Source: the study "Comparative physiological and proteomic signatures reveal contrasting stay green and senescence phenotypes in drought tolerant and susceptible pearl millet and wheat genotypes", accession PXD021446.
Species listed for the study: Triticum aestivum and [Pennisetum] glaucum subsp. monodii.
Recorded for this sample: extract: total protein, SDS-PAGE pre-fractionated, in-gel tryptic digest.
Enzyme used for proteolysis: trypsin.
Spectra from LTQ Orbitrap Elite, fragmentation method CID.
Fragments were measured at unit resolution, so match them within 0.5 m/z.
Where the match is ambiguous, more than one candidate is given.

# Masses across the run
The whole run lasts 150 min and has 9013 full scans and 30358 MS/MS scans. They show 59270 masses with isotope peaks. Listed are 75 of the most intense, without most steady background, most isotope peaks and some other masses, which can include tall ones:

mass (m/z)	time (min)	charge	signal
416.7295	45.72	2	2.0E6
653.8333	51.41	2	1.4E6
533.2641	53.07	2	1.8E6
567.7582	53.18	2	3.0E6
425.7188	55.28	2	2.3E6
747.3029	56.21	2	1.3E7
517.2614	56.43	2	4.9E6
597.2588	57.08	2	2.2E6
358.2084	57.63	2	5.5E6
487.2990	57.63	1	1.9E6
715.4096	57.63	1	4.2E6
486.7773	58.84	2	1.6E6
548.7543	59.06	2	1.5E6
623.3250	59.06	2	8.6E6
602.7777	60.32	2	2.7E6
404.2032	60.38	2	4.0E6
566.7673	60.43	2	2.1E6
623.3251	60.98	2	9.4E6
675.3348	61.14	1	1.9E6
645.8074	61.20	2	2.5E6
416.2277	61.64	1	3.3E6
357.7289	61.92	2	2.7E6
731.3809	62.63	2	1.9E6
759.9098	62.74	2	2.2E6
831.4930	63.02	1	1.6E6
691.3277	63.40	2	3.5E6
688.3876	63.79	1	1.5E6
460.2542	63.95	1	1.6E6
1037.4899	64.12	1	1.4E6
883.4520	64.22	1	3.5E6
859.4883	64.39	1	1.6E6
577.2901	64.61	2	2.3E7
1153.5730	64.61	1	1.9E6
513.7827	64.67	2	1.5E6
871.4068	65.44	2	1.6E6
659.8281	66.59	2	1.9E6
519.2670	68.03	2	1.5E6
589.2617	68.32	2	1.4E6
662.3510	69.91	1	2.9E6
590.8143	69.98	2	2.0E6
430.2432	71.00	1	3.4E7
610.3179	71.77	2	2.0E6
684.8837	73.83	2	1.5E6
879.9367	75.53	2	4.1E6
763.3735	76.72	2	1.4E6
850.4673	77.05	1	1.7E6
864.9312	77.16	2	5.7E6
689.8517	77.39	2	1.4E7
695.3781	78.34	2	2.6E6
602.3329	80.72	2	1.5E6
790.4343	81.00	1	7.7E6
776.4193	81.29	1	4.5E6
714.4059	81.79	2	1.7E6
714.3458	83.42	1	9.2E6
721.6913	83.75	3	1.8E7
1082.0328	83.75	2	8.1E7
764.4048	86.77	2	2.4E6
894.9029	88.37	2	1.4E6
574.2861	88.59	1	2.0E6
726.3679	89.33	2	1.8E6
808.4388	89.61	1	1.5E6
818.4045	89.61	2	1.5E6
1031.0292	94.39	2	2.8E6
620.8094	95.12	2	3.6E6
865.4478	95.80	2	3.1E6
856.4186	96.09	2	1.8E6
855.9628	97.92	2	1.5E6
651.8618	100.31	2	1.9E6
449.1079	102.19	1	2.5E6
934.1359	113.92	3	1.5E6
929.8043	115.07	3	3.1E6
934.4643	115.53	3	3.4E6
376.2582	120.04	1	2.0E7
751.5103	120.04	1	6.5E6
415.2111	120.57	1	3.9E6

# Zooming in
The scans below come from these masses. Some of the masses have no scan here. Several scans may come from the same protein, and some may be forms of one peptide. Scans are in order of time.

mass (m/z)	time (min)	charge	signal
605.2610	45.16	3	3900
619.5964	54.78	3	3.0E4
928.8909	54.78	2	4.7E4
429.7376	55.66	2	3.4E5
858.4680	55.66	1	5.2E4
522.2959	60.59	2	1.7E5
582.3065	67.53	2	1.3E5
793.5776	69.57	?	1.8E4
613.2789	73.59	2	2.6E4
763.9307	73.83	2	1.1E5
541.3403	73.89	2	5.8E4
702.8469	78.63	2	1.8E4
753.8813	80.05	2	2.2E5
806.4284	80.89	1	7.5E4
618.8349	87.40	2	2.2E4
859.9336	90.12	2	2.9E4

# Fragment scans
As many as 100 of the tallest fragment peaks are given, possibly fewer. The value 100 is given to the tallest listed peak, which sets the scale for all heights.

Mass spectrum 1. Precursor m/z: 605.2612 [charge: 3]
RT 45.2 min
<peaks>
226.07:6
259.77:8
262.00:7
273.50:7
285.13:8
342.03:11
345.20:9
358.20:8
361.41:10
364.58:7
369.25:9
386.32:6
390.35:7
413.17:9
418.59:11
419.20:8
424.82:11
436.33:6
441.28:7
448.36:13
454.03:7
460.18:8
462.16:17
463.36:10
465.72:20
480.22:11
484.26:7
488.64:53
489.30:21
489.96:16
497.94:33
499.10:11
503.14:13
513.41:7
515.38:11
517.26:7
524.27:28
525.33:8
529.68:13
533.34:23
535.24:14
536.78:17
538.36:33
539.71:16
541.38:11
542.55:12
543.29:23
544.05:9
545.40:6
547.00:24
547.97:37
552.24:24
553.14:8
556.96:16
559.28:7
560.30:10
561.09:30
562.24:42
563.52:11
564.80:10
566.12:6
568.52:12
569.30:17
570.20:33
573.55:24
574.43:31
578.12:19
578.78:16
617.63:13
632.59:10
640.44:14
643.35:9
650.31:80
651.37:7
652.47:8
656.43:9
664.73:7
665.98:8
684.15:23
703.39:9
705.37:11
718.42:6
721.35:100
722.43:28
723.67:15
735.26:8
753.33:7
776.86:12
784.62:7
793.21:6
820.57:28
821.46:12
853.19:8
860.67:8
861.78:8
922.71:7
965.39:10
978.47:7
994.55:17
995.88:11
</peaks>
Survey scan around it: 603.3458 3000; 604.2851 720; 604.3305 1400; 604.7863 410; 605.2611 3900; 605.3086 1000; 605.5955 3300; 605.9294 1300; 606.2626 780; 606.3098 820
Fragment ions:
y4 448.36
y5 +S 535.24
y6 +D 650.31
y7 +A 721.35
y10 +SAV 978.47
y10^2 489.96
y11^2 +M(+15.99) 563.52
y13^2 +EG 656.43
b7^2 345.20
b9^2 +M(+15.99)S 462.16
b10 +A 994.55
b10^2 497.94
b13^2 +VAD 640.44
b14^2 +S 684.15
b16^2 +GE 776.86
y5-H2O 517.26
b11-H2O^2 538.36
y7-H2O or b15-H2O^2 703.39
y8 or b17^2 820.57
y6 isotope 651.37
y7 isotope 722.43
What it could be:
  MGEKGEGM(+15.99)SAVADSGESR: 75%
  M(+15.99)GEKGEGMSAVADSGESR: 20%

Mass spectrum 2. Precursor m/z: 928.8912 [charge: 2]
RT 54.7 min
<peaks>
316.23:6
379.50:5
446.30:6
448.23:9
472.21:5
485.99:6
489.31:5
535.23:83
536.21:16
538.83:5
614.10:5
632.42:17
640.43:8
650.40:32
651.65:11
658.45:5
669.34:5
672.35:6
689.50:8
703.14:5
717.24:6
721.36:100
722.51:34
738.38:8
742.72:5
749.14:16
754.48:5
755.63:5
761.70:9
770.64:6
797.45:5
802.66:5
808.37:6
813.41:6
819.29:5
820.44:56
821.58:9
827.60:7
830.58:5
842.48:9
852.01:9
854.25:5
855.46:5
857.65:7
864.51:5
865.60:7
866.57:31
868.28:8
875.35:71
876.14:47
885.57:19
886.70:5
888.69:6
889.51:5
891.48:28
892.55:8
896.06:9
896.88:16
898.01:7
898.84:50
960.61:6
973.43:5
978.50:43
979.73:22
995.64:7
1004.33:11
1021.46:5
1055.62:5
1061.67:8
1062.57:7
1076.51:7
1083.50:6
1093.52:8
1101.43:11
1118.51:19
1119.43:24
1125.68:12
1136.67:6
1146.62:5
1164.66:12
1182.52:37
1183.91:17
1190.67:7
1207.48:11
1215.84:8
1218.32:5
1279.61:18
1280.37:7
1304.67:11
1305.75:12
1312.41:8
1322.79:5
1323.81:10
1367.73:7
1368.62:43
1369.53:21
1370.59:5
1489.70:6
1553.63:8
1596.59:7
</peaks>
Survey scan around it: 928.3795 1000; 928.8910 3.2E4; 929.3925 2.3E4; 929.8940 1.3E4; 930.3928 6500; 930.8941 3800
Fragment ions:
y4 448.23
y5 +S 535.23
y6 +D 650.40
y7 +A 721.36
y8 +V 820.44
y9 +A 891.48
y9^2 446.30
y10 +S 978.50
y11 +M(+15.99) 1125.68
y12 +G 1182.52
y14 +GE 1368.62
b4 489.31
b12 1207.48
b4-NH3 472.21
b11-H2O 1118.51
b11-NH3 1119.43
y5 isotope 536.21
y7 isotope 722.51
y8 isotope 821.58
y9 isotope 892.55
y14 isotope 1369.53
What it could be:
  MGEK(+43.01)GEGM(+15.99)SAVADSGESR: 85%
  other: 15%

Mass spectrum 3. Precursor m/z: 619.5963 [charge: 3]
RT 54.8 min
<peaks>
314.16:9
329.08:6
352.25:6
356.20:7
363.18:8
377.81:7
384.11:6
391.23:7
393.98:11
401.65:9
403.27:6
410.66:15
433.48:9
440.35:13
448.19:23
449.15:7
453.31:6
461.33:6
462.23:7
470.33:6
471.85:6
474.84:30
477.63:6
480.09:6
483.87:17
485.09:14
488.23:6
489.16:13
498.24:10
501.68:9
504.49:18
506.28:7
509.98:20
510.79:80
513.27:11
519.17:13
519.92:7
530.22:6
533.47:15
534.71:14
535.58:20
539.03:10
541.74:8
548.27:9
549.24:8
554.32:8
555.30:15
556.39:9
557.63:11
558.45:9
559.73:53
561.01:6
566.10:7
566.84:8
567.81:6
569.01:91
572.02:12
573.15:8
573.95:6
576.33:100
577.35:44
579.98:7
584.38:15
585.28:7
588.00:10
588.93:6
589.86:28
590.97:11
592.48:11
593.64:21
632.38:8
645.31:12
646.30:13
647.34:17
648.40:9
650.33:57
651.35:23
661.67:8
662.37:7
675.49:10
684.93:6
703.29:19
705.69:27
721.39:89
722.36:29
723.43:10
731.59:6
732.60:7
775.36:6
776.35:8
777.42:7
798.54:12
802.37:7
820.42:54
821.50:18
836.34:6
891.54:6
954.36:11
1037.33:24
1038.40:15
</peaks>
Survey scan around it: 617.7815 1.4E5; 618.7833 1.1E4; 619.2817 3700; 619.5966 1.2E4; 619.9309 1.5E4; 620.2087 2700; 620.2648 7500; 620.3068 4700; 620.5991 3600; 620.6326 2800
Fragment ions:
y3 +ESR 391.23
y4 +G 448.19
y6 +DS 650.33
y7 +A 721.39
y8 +V 820.42
y9 +A 891.54
y14^2 684.93
y17^3 +GEK(+43.01) 576.33
b4 489.16
b8^2 440.35
b9^2 +S 483.87
b10 +A 1037.33
b10^2 519.17
b11^2 +V 569.01
b16^2 798.54
y8-H2O 802.37
b11-H2O^2 559.73
y4 isotope 449.15
y6 isotope 651.35
y7 isotope 722.36
y8 isotope 821.50
b10 isotope 1038.40
What it could be:
  MGEK(+43.01)GEGM(+15.99)SAVADSGESR: 35%
  M(+15.99)GEK(+43.01)GEGMSAVADSGESR: 35%
  (+43.01)-MGEKGEGM(+15.99)SAVADSGESR: 10%
  other: 20%

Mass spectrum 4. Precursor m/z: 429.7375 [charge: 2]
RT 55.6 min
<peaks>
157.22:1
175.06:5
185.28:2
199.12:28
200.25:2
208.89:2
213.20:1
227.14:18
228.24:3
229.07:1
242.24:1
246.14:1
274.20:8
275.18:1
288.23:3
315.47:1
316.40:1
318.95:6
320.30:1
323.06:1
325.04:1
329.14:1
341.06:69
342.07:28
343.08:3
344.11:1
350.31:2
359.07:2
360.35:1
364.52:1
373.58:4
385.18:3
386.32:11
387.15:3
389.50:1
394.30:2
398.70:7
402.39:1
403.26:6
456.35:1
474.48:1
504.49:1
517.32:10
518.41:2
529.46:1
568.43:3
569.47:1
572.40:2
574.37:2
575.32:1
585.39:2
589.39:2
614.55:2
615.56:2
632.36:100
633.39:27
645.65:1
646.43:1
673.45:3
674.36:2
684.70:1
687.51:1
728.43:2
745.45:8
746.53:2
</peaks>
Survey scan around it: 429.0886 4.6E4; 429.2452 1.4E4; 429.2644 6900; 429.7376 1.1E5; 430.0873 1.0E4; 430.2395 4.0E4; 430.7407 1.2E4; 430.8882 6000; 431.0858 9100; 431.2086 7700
Fragment ions:
y1 +R 175.06
y2 +V 274.20
y3 +E 403.26
y4 +N 517.32
y5 +D 632.36
y6 +L 745.45
b2 +LL 227.14
y3-H2O 385.18
y3-NH3 386.32
b5-NH3 568.43
a2 199.12
y3-NH3 isotope 387.15
y4 isotope 518.41
b5-NH3 isotope 569.47
y5 isotope 633.39
y6 isotope 746.53
What it could be:
  LLDNEVR: 90%

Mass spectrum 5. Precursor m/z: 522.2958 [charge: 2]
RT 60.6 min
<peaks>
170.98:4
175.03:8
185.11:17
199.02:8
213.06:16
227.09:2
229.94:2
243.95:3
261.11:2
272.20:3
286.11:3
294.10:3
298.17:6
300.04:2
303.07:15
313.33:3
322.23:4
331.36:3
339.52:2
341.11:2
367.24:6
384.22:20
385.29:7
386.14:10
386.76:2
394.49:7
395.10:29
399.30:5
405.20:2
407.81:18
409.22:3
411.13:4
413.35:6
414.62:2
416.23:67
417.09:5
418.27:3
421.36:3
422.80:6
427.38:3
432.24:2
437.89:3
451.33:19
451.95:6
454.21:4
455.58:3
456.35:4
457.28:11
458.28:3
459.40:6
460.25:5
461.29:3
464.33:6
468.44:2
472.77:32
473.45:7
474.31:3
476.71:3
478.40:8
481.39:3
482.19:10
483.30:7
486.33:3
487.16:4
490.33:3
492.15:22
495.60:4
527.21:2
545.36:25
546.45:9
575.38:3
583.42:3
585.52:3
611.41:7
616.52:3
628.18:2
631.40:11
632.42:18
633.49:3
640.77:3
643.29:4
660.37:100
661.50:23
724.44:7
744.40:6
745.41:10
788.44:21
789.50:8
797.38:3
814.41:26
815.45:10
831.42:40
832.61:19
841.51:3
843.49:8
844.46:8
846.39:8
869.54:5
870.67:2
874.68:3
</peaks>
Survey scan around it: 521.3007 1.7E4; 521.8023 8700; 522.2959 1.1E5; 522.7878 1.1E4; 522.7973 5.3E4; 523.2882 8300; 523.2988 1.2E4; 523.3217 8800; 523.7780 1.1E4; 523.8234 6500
Fragment ions:
y1 +R 175.03
y2 +Q 303.07
y3 +L 416.23
y4 +E 545.36
y5 +D 660.37
y6 +K(+43.01) 831.42
y7^2 +L 472.77
b2 +VL 213.06
b3 +K(+43.01) 384.22
b7 869.54
y4-H2O 527.21
y6-NH3 814.41
b3-NH3 367.24
b4-NH3 482.19
a2 185.11
b3 isotope 385.29
y3 isotope 417.09
y4 isotope 546.45
y5 isotope 661.50
y6-NH3 isotope 815.45
y6 isotope 832.61
b7 isotope 870.67
What it could be:
  VLK(+43.01)DELQR: 90%

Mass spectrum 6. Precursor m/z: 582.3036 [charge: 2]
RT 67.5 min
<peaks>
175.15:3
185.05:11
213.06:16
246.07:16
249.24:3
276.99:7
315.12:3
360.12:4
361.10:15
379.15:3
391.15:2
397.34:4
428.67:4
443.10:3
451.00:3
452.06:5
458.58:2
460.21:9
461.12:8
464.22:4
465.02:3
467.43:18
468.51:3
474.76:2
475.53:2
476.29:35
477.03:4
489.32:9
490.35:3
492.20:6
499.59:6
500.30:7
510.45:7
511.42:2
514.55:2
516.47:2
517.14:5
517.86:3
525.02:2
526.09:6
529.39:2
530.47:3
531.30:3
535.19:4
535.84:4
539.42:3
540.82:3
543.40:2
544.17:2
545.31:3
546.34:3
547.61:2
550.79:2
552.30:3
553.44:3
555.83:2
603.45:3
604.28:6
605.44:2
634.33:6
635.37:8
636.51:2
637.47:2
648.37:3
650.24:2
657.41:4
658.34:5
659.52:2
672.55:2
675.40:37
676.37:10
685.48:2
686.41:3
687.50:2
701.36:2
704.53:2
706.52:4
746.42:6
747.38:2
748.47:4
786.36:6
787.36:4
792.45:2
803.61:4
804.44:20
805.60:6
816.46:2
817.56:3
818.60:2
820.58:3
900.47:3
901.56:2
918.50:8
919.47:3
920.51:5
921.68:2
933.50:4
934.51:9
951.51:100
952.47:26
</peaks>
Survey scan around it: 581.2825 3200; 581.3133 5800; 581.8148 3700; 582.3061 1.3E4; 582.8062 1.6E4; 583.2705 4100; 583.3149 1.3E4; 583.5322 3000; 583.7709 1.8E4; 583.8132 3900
Fragment ions:
y1 +R 175.15
y2 +A 246.07
y3 +D 361.10
y4 +V 460.21
y6 +NT 675.40
y7 +E 804.44
y8 +F 951.51
y8^2 476.29
b2 +IV 213.06
b4 +FE 489.32
b5 +N 603.45
b8 +TVD 918.50
y6-H2O 657.41
y6-NH3 658.34
y8-H2O 933.50
y8-NH3 934.51
y8-H2O^2 467.43
b6-H2O 686.41
b8-H2O 900.47
b4 isotope 490.35
y6-NH3 isotope 659.52
y6 isotope 676.37
y7 isotope 805.60
b8 isotope 919.47
y8 isotope 952.47
What it could be:
  IVFENTVDAR: 90%

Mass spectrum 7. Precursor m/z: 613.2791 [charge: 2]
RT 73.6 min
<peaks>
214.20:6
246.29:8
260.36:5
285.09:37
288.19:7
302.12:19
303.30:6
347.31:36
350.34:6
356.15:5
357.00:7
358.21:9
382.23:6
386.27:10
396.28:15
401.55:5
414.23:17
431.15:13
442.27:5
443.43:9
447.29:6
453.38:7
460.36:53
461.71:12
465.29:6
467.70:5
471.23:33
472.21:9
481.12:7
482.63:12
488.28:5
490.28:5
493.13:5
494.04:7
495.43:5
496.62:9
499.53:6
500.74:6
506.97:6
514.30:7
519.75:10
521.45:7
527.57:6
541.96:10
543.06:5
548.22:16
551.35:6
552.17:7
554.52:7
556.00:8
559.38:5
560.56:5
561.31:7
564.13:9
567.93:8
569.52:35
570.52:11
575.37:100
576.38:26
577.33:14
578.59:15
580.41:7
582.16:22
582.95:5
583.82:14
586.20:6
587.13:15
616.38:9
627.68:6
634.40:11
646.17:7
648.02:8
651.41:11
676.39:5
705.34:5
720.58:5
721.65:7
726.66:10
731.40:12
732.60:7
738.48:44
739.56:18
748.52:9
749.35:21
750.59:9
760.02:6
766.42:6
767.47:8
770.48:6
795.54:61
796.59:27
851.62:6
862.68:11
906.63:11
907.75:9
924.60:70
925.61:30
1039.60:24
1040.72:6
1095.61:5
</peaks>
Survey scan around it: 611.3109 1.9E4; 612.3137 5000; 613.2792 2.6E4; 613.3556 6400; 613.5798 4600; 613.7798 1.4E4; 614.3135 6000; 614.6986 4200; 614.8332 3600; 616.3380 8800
Fragment ions:
y2 +AR 246.29
y3 +T 347.31
y4 +I 460.36
y5 +D 575.37
y6 +Y 738.48
y7 +G 795.54
y8 +E 924.60
y9 +D 1039.60
b2 +WD 302.12
b3 +E 431.15
b4 +G 488.28
b5 +Y 651.41
b6 +D 766.42
y5 isotope 576.38
y6 isotope 739.56
y7 isotope 796.59
y8 isotope 925.61
y9 isotope 1040.72
What it could be:
  WDEGYDITAR: 99%

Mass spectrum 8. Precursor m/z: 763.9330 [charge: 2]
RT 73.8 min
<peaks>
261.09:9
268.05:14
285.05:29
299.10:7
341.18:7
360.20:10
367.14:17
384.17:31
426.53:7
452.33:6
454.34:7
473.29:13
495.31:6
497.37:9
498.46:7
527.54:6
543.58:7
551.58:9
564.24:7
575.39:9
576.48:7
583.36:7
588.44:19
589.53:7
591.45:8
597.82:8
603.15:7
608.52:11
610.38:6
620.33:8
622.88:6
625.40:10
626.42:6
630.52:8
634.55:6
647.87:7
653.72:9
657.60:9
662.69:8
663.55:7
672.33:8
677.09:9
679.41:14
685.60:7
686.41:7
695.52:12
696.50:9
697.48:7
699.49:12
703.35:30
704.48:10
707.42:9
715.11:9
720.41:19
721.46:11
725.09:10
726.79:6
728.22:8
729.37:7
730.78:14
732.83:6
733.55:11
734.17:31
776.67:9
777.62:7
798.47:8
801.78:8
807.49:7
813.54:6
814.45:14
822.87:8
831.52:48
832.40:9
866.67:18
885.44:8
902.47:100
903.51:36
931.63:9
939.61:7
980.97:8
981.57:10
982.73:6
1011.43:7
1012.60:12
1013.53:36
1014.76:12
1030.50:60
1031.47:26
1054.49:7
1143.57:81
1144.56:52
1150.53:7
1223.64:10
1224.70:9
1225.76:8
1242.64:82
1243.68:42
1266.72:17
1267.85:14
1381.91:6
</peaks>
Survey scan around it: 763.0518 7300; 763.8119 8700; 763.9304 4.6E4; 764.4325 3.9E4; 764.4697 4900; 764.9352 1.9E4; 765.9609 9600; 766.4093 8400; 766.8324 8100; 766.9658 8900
Fragment ions:
y2 +NK 261.09
y3 +V 360.20
y4 +L 473.29
y5 +D 588.44
y6 +D 703.35
y7 +Q 831.52
y8 +A 902.47
y9 +Q 1030.50
y10 +L 1143.57
y11 +V 1242.64
y12^2 +K(+43.01) 707.42
b2 +IK(+43.01) 285.05
b3 +V 384.17
b4 +L 497.37
b5 +Q 625.40
b8 +AQD 939.61
b9 +D 1054.49
b11 +LV 1266.72
y6-NH3 686.41
y7-H2O 813.54
y8-NH3 885.44
b2-NH3 268.05
b3-NH3 367.14
b6-NH3 679.41
b7-NH3 807.49
b10-NH3 1150.53
y5 isotope 589.53
y6 isotope 704.48
y7 isotope 832.40
y8 isotope 903.51
y9 isotope 1031.47
y10 isotope 1144.56
y11 isotope 1243.68
b11 isotope 1267.85
What it could be:
  IK(+43.01)VLQAQDDLVNK: 90%

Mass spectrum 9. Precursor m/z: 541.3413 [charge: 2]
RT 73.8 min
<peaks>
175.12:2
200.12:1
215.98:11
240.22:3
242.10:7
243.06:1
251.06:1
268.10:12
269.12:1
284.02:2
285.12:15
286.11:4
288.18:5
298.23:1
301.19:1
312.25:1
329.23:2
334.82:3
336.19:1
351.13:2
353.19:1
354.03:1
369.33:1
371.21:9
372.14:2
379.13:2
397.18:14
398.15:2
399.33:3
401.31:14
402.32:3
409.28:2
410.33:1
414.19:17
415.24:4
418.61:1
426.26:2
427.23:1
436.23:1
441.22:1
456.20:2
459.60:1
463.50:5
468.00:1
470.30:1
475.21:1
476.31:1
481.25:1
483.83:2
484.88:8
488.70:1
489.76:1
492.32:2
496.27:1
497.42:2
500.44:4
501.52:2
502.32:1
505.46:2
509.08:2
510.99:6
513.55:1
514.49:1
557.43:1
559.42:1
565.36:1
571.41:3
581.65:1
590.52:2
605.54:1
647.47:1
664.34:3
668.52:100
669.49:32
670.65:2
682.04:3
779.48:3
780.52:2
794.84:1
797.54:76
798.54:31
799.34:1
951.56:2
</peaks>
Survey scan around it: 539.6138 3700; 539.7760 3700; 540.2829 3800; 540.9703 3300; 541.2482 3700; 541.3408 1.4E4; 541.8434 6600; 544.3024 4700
Fragment ions:
y1 +R 175.12
y2 +L 288.18
y3 +L 401.31
y4 +V 500.44
y5 +A 571.41
y6 +P 668.52
y6^2 334.82
y7 +E 797.54
y7^2 399.33
y8^2 +K(+43.01) 484.88
b2 +LK(+43.01) 285.12
b3 +E 414.19
y7-H2O 779.48
b2-NH3 268.10
b3-NH3 397.18
b6-NH3 664.34
b3-NH3 isotope 398.15
y3 isotope 402.32
b3 isotope 415.24
y4 isotope 501.52
y6 isotope 669.49
y7-H2O isotope 780.52
y7 isotope 798.54
What it could be:
  LK(+43.01)EPAVLLR: 90%

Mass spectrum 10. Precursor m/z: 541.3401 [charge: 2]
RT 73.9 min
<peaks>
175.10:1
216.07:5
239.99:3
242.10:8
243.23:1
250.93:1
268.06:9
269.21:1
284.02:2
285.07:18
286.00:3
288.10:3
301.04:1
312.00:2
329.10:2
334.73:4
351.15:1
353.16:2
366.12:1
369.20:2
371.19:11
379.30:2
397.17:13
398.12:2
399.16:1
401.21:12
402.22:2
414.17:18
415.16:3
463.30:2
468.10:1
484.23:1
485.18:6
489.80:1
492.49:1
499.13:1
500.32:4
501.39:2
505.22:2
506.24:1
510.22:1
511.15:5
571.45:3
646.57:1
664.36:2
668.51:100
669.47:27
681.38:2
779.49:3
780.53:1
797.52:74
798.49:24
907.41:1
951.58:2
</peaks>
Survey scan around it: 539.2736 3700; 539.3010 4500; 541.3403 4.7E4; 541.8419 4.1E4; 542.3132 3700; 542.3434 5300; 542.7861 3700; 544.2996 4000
The same precursor as scan 9 and at about the same time. The peaks in common include that scan's b3, y2, y3, y4, y5, y6, y6^2 and y7.
Fragment ions:
y2 +LR 288.10
y3 +L 401.21
y4 +V 500.32
y5 +A 571.45
y6 +P 668.51
y6^2 334.73
y7 +E 797.52
b2 +LK(+43.01) 285.07
b3 +E 414.17
b4 +P 511.15
b6 +AV 681.38
y7-H2O 779.49
y8-NH3 951.58
b2-NH3 268.06
b3-NH3 397.17
b6-NH3 664.36
b3-NH3 isotope 398.12
y3 isotope 402.22
b3 isotope 415.16
y4 isotope 501.39
y6 isotope 669.47
y7-H2O isotope 780.53
y7 isotope 798.49
What it could be:
  LK(+43.01)EPAVLLR: 90%

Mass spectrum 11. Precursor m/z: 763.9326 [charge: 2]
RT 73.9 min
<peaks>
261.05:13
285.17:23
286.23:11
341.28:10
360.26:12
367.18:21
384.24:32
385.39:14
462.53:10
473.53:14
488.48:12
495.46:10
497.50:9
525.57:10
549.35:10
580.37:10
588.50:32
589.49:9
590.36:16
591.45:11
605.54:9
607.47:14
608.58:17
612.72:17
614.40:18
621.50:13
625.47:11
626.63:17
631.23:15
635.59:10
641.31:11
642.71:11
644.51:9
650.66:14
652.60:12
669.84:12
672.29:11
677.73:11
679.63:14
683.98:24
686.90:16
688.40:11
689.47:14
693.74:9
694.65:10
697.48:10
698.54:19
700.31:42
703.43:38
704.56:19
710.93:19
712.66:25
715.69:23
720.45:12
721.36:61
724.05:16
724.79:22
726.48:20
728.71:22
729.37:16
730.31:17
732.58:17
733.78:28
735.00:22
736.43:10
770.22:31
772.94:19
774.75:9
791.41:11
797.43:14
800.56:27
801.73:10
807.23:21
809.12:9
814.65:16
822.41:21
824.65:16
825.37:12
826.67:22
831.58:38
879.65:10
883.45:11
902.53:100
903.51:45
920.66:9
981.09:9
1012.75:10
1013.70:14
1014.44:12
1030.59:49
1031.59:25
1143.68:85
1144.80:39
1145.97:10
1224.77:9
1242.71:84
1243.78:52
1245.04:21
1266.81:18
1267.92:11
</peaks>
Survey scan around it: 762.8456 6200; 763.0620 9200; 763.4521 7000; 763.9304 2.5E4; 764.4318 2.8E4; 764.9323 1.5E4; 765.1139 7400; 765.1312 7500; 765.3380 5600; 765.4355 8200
The same precursor as scan 8 and at about the same time. The peaks in common include that scan's y3, y5, y6, y7, y8, y9, y10 and y11.
Fragment ions:
y3 +VNK 360.26
y5 +DL 588.50
y6 +D 703.43
y7 +Q 831.58
y8 +A 902.53
y9 +Q 1030.59
y10 +L 1143.68
y11 +V 1242.71
b2 +IK(+43.01) 285.17
b3 +V 384.24
b4 +L 497.50
b5 +Q 625.47
b7 +AQ 824.65
b11 1266.81
y11-H2O 1224.77
b5-H2O 607.47
y5 isotope 589.49
y6 isotope 704.56
y8 isotope 903.51
y9 isotope 1031.59
y10 isotope 1144.80
y11 isotope 1243.78
b11 isotope 1267.92
What it could be:
  IK(+43.01)VLQAQDDLVNK: 90%

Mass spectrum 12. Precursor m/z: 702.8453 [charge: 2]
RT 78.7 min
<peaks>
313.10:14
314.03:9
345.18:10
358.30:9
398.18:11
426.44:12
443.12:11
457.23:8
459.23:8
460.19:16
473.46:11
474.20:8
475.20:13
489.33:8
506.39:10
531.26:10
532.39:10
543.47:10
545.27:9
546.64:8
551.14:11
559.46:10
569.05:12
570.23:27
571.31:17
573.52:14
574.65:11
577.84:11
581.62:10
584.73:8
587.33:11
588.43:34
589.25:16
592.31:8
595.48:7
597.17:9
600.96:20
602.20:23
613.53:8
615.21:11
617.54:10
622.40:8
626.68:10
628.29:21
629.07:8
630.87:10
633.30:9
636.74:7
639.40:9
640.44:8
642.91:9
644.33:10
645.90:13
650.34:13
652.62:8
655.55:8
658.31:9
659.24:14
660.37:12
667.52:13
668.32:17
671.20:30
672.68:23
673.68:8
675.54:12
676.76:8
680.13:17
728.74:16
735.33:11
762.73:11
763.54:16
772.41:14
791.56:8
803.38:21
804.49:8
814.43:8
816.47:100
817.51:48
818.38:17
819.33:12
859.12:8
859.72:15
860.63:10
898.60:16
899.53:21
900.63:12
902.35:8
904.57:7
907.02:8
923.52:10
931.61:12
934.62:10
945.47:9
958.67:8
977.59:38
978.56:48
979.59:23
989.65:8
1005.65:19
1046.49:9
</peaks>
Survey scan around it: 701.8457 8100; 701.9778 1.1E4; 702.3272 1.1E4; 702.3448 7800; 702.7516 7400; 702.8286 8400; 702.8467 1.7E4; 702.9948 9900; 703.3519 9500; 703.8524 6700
Fragment ions:
y3 +IGR 345.18
y4 +W 531.26
y7 +PST 816.47
y8 +E 945.47
y9 +T 1046.49
b3 +IDE 358.30
b4 +T 459.23
b7 +EPS 772.41
b5-H2O 570.23
b5 or y10^2 588.43
y7 isotope 817.51
What it could be:
  IDETEPSTWIGR at M+1: 99%

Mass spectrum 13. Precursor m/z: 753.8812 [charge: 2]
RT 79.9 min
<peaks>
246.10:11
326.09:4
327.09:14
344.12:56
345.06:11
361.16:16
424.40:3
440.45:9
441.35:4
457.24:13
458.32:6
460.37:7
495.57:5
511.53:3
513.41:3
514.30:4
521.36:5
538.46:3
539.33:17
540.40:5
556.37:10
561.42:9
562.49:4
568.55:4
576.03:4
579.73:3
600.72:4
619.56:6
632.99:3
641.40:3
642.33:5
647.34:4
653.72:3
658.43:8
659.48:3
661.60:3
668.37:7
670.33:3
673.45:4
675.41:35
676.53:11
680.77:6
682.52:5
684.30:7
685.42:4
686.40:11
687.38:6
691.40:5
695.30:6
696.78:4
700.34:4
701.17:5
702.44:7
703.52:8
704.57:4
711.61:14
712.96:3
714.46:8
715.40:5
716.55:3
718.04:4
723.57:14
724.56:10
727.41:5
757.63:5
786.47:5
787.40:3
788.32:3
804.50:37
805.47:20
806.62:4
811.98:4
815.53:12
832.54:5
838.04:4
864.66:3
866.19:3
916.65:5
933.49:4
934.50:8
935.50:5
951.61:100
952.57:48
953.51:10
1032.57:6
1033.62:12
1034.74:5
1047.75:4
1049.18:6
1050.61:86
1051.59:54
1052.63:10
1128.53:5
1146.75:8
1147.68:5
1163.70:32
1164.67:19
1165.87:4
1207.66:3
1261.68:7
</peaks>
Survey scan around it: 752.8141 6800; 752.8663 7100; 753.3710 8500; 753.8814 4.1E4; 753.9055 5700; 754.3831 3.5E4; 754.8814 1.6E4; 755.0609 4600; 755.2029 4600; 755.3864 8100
Against scan 6, the neutral mass is about 343.16 Da heavier. The peaks in common include scan 6's y2, y3, y4, y6, y7 and y8. Shifted by that mass: that scan's b2 to 556.37 (b5 here), b4 to 832.54 (b7 here), b8 to 1261.68 (b11 here).
Fragment ions:
y2 +AR 246.10
y3 +D 361.16
y4 +V 460.37
y5 +T 561.42
y6 +N 675.41
y7 +E 804.50
y8 +F 951.61
y9 +V 1050.61
y10 +I 1163.70
b3 +DGK(+43.01) 344.12
b4 +I 457.24
b5 +V 556.37
b6 +F 703.52
b7 +E 832.54
b10 +NTV 1146.75
b11 +D 1261.68
y7-H2O 786.47
y8-H2O 933.49
y8-NH3 934.50
y9-H2O 1032.57
y9-NH3 1033.62
b3-NH3 327.09
b4-NH3 440.45
b5-H2O 538.46
b5-NH3 539.33
b6-NH3 686.40
b7-NH3 815.53
b5-NH3 isotope 540.40
y5 isotope 562.49
y6 isotope 676.53
b6-NH3 isotope 687.38
b6 isotope 704.57
y7 isotope 805.47
y8-NH3 isotope 935.50
y8 isotope 952.57
y9-NH3 isotope 1034.74
y9 isotope 1051.59
b10 isotope 1147.68
y10 isotope 1164.67
What it could be:
  DGK(+43.01)IVFENTVDAR: 90%

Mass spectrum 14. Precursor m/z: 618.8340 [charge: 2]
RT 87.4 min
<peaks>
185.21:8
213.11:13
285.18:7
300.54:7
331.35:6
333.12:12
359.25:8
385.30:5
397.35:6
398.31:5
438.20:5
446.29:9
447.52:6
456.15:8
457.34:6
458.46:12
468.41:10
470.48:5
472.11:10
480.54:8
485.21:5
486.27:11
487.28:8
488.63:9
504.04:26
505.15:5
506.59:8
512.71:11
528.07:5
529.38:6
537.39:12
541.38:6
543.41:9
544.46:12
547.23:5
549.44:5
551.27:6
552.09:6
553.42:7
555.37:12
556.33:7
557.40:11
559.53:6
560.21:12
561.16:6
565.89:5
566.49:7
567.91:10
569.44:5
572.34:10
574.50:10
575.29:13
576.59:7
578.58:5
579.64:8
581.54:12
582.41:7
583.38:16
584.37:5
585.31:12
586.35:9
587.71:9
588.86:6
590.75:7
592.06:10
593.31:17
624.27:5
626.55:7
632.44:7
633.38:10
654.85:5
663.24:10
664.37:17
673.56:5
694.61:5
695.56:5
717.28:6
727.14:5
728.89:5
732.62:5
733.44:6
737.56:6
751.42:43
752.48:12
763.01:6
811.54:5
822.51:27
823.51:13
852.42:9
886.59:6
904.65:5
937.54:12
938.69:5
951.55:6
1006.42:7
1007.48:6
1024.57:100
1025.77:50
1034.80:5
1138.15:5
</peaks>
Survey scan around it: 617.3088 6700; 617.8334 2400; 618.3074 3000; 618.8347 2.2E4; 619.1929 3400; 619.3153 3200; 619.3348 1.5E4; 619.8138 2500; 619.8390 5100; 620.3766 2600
Fragment ions:
y2 +WK 333.12
y3 +I 446.29
y4 +F 593.31
y5 +A 664.37
y6 +S 751.42
y7 +A 822.51
y8 +D 937.54
y9 +S 1024.57
y9^2 512.71
b2 +VL 213.11
b5 +SDA 486.27
b9 904.65
y4-H2O 575.29
y6-H2O 733.44
y9-H2O 1006.42
b4-H2O 397.35
b6-H2O 555.37
b9-H2O 886.59
a2 185.21
y6 isotope 752.48
y7 isotope 823.51
y8 isotope 938.69
y9 isotope 1025.77
What it could be:
  VLSDASAFIWK: 99%

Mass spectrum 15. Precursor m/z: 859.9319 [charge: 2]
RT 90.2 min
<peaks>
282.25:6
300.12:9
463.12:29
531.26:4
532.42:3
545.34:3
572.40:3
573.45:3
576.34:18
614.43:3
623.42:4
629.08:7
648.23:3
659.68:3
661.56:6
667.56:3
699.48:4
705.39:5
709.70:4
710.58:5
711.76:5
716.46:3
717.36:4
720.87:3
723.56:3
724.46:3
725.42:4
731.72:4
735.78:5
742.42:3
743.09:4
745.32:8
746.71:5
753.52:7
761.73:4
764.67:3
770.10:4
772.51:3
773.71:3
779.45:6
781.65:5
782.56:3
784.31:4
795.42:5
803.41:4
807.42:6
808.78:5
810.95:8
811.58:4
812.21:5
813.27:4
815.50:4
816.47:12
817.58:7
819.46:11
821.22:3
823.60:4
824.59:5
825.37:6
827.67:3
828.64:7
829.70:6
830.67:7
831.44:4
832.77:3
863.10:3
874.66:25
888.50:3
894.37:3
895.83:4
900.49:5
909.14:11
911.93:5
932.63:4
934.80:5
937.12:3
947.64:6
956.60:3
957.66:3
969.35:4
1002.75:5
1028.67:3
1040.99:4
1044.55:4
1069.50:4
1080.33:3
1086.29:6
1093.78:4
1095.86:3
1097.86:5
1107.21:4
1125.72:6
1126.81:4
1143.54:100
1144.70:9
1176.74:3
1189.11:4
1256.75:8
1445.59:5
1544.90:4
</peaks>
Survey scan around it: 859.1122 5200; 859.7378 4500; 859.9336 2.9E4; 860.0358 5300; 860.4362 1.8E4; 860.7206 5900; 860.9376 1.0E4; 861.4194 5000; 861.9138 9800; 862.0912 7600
Fragment ions:
y7 819.46
y10 +PVQ 1143.54
y11 +I 1256.75
b3 +(+42.01)-ASV 300.12
b4 +Y 463.12
b5 +I 576.34
b7 +PV 772.51
b8 +Q 900.49
b13 1445.59
b14 +V 1544.90
b3-H2O 282.25
y10 isotope 1144.70
What it could be:
  (+42.01)-ASVYIPVQGTEEEVR: 99%

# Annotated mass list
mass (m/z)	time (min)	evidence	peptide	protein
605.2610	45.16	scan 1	MGEKGEGM(+15.99)SAVADSGESR (site uncertain)	a variant or close relative of Uncharacterized protein (A0A3B6TIH4)
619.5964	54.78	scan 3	MGEK(+43.01)GEGM(+15.99)SAVADSGESR (site uncertain)	a variant or close relative of Uncharacterized protein (A0A3B6TIH4)
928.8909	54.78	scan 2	MGEK(+43.01)GEGM(+15.99)SAVADSGESR	a variant or close relative of Uncharacterized protein (A0A3B6TIH4)
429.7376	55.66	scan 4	LLDNEVR	AAA+ ATPase domain-containing protein (A0A077RXS4)
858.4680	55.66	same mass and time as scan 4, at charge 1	LLDNEVR	AAA+ ATPase domain-containing protein (A0A077RXS4)
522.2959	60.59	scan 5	VLK(+43.01)DELQR	AAA+ ATPase domain-containing protein (A0A077RXS4)
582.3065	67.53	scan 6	IVFENTVDAR	Vacuolar ATP synthase subunit E (A0A3B6FRW4)
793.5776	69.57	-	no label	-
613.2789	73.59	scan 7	WDEGYDITAR	a variant or close relative of Secretory protein (A0A9R1DC54)
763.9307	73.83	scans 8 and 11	IK(+43.01)VLQAQDDLVNK	Vacuolar ATP synthase subunit E (A0A3B6FRW4)
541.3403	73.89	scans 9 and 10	LK(+43.01)EPAVLLR	Vacuolar ATP synthase subunit E (A0A3B6FRW4)
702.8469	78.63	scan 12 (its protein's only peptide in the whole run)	IDETEPSTWIGR at M+1	Uncharacterized protein (A0A9R1IM85) (rests on one peptide)
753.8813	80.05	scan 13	DGK(+43.01)IVFENTVDAR	Vacuolar ATP synthase subunit E (A0A3B6FRW4)
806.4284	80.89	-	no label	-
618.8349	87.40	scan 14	VLSDASAFIWK	Secretory protein (A0A9R1DC54)
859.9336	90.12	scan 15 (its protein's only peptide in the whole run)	(+42.01)-ASVYIPVQGTEEEVR	Uncharacterized protein (A0A9R1IM85) (rests on one peptide)

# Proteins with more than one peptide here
- Scans 4 and 5: 2 peptides of AAA+ ATPase domain-containing protein (LOC123071950, A0A077RXS4, Triticum aestivum). These scans cover residues 41-55 of its 434 residues.
- Scans 6, 8, 9, 10, 11 and 13: 4 peptides of Vacuolar ATP synthase subunit E (LOC123070264, A0A3B6FRW4, Triticum aestivum). These scans cover residues 79-91, 125-133 and 196-208 of its 238 residues.
- Scans 7 and 14: 2 peptides of Secretory protein (CFC21_006536, A0A9R1DC54, Triticum aestivum) or of its close relatives.
- Scans 12 and 15: 2 peptides of Uncharacterized protein (CFC21_089371, A0A9R1IM85, Triticum aestivum). These scans cover residues 2-16 and 122-133 of its 1068 residues.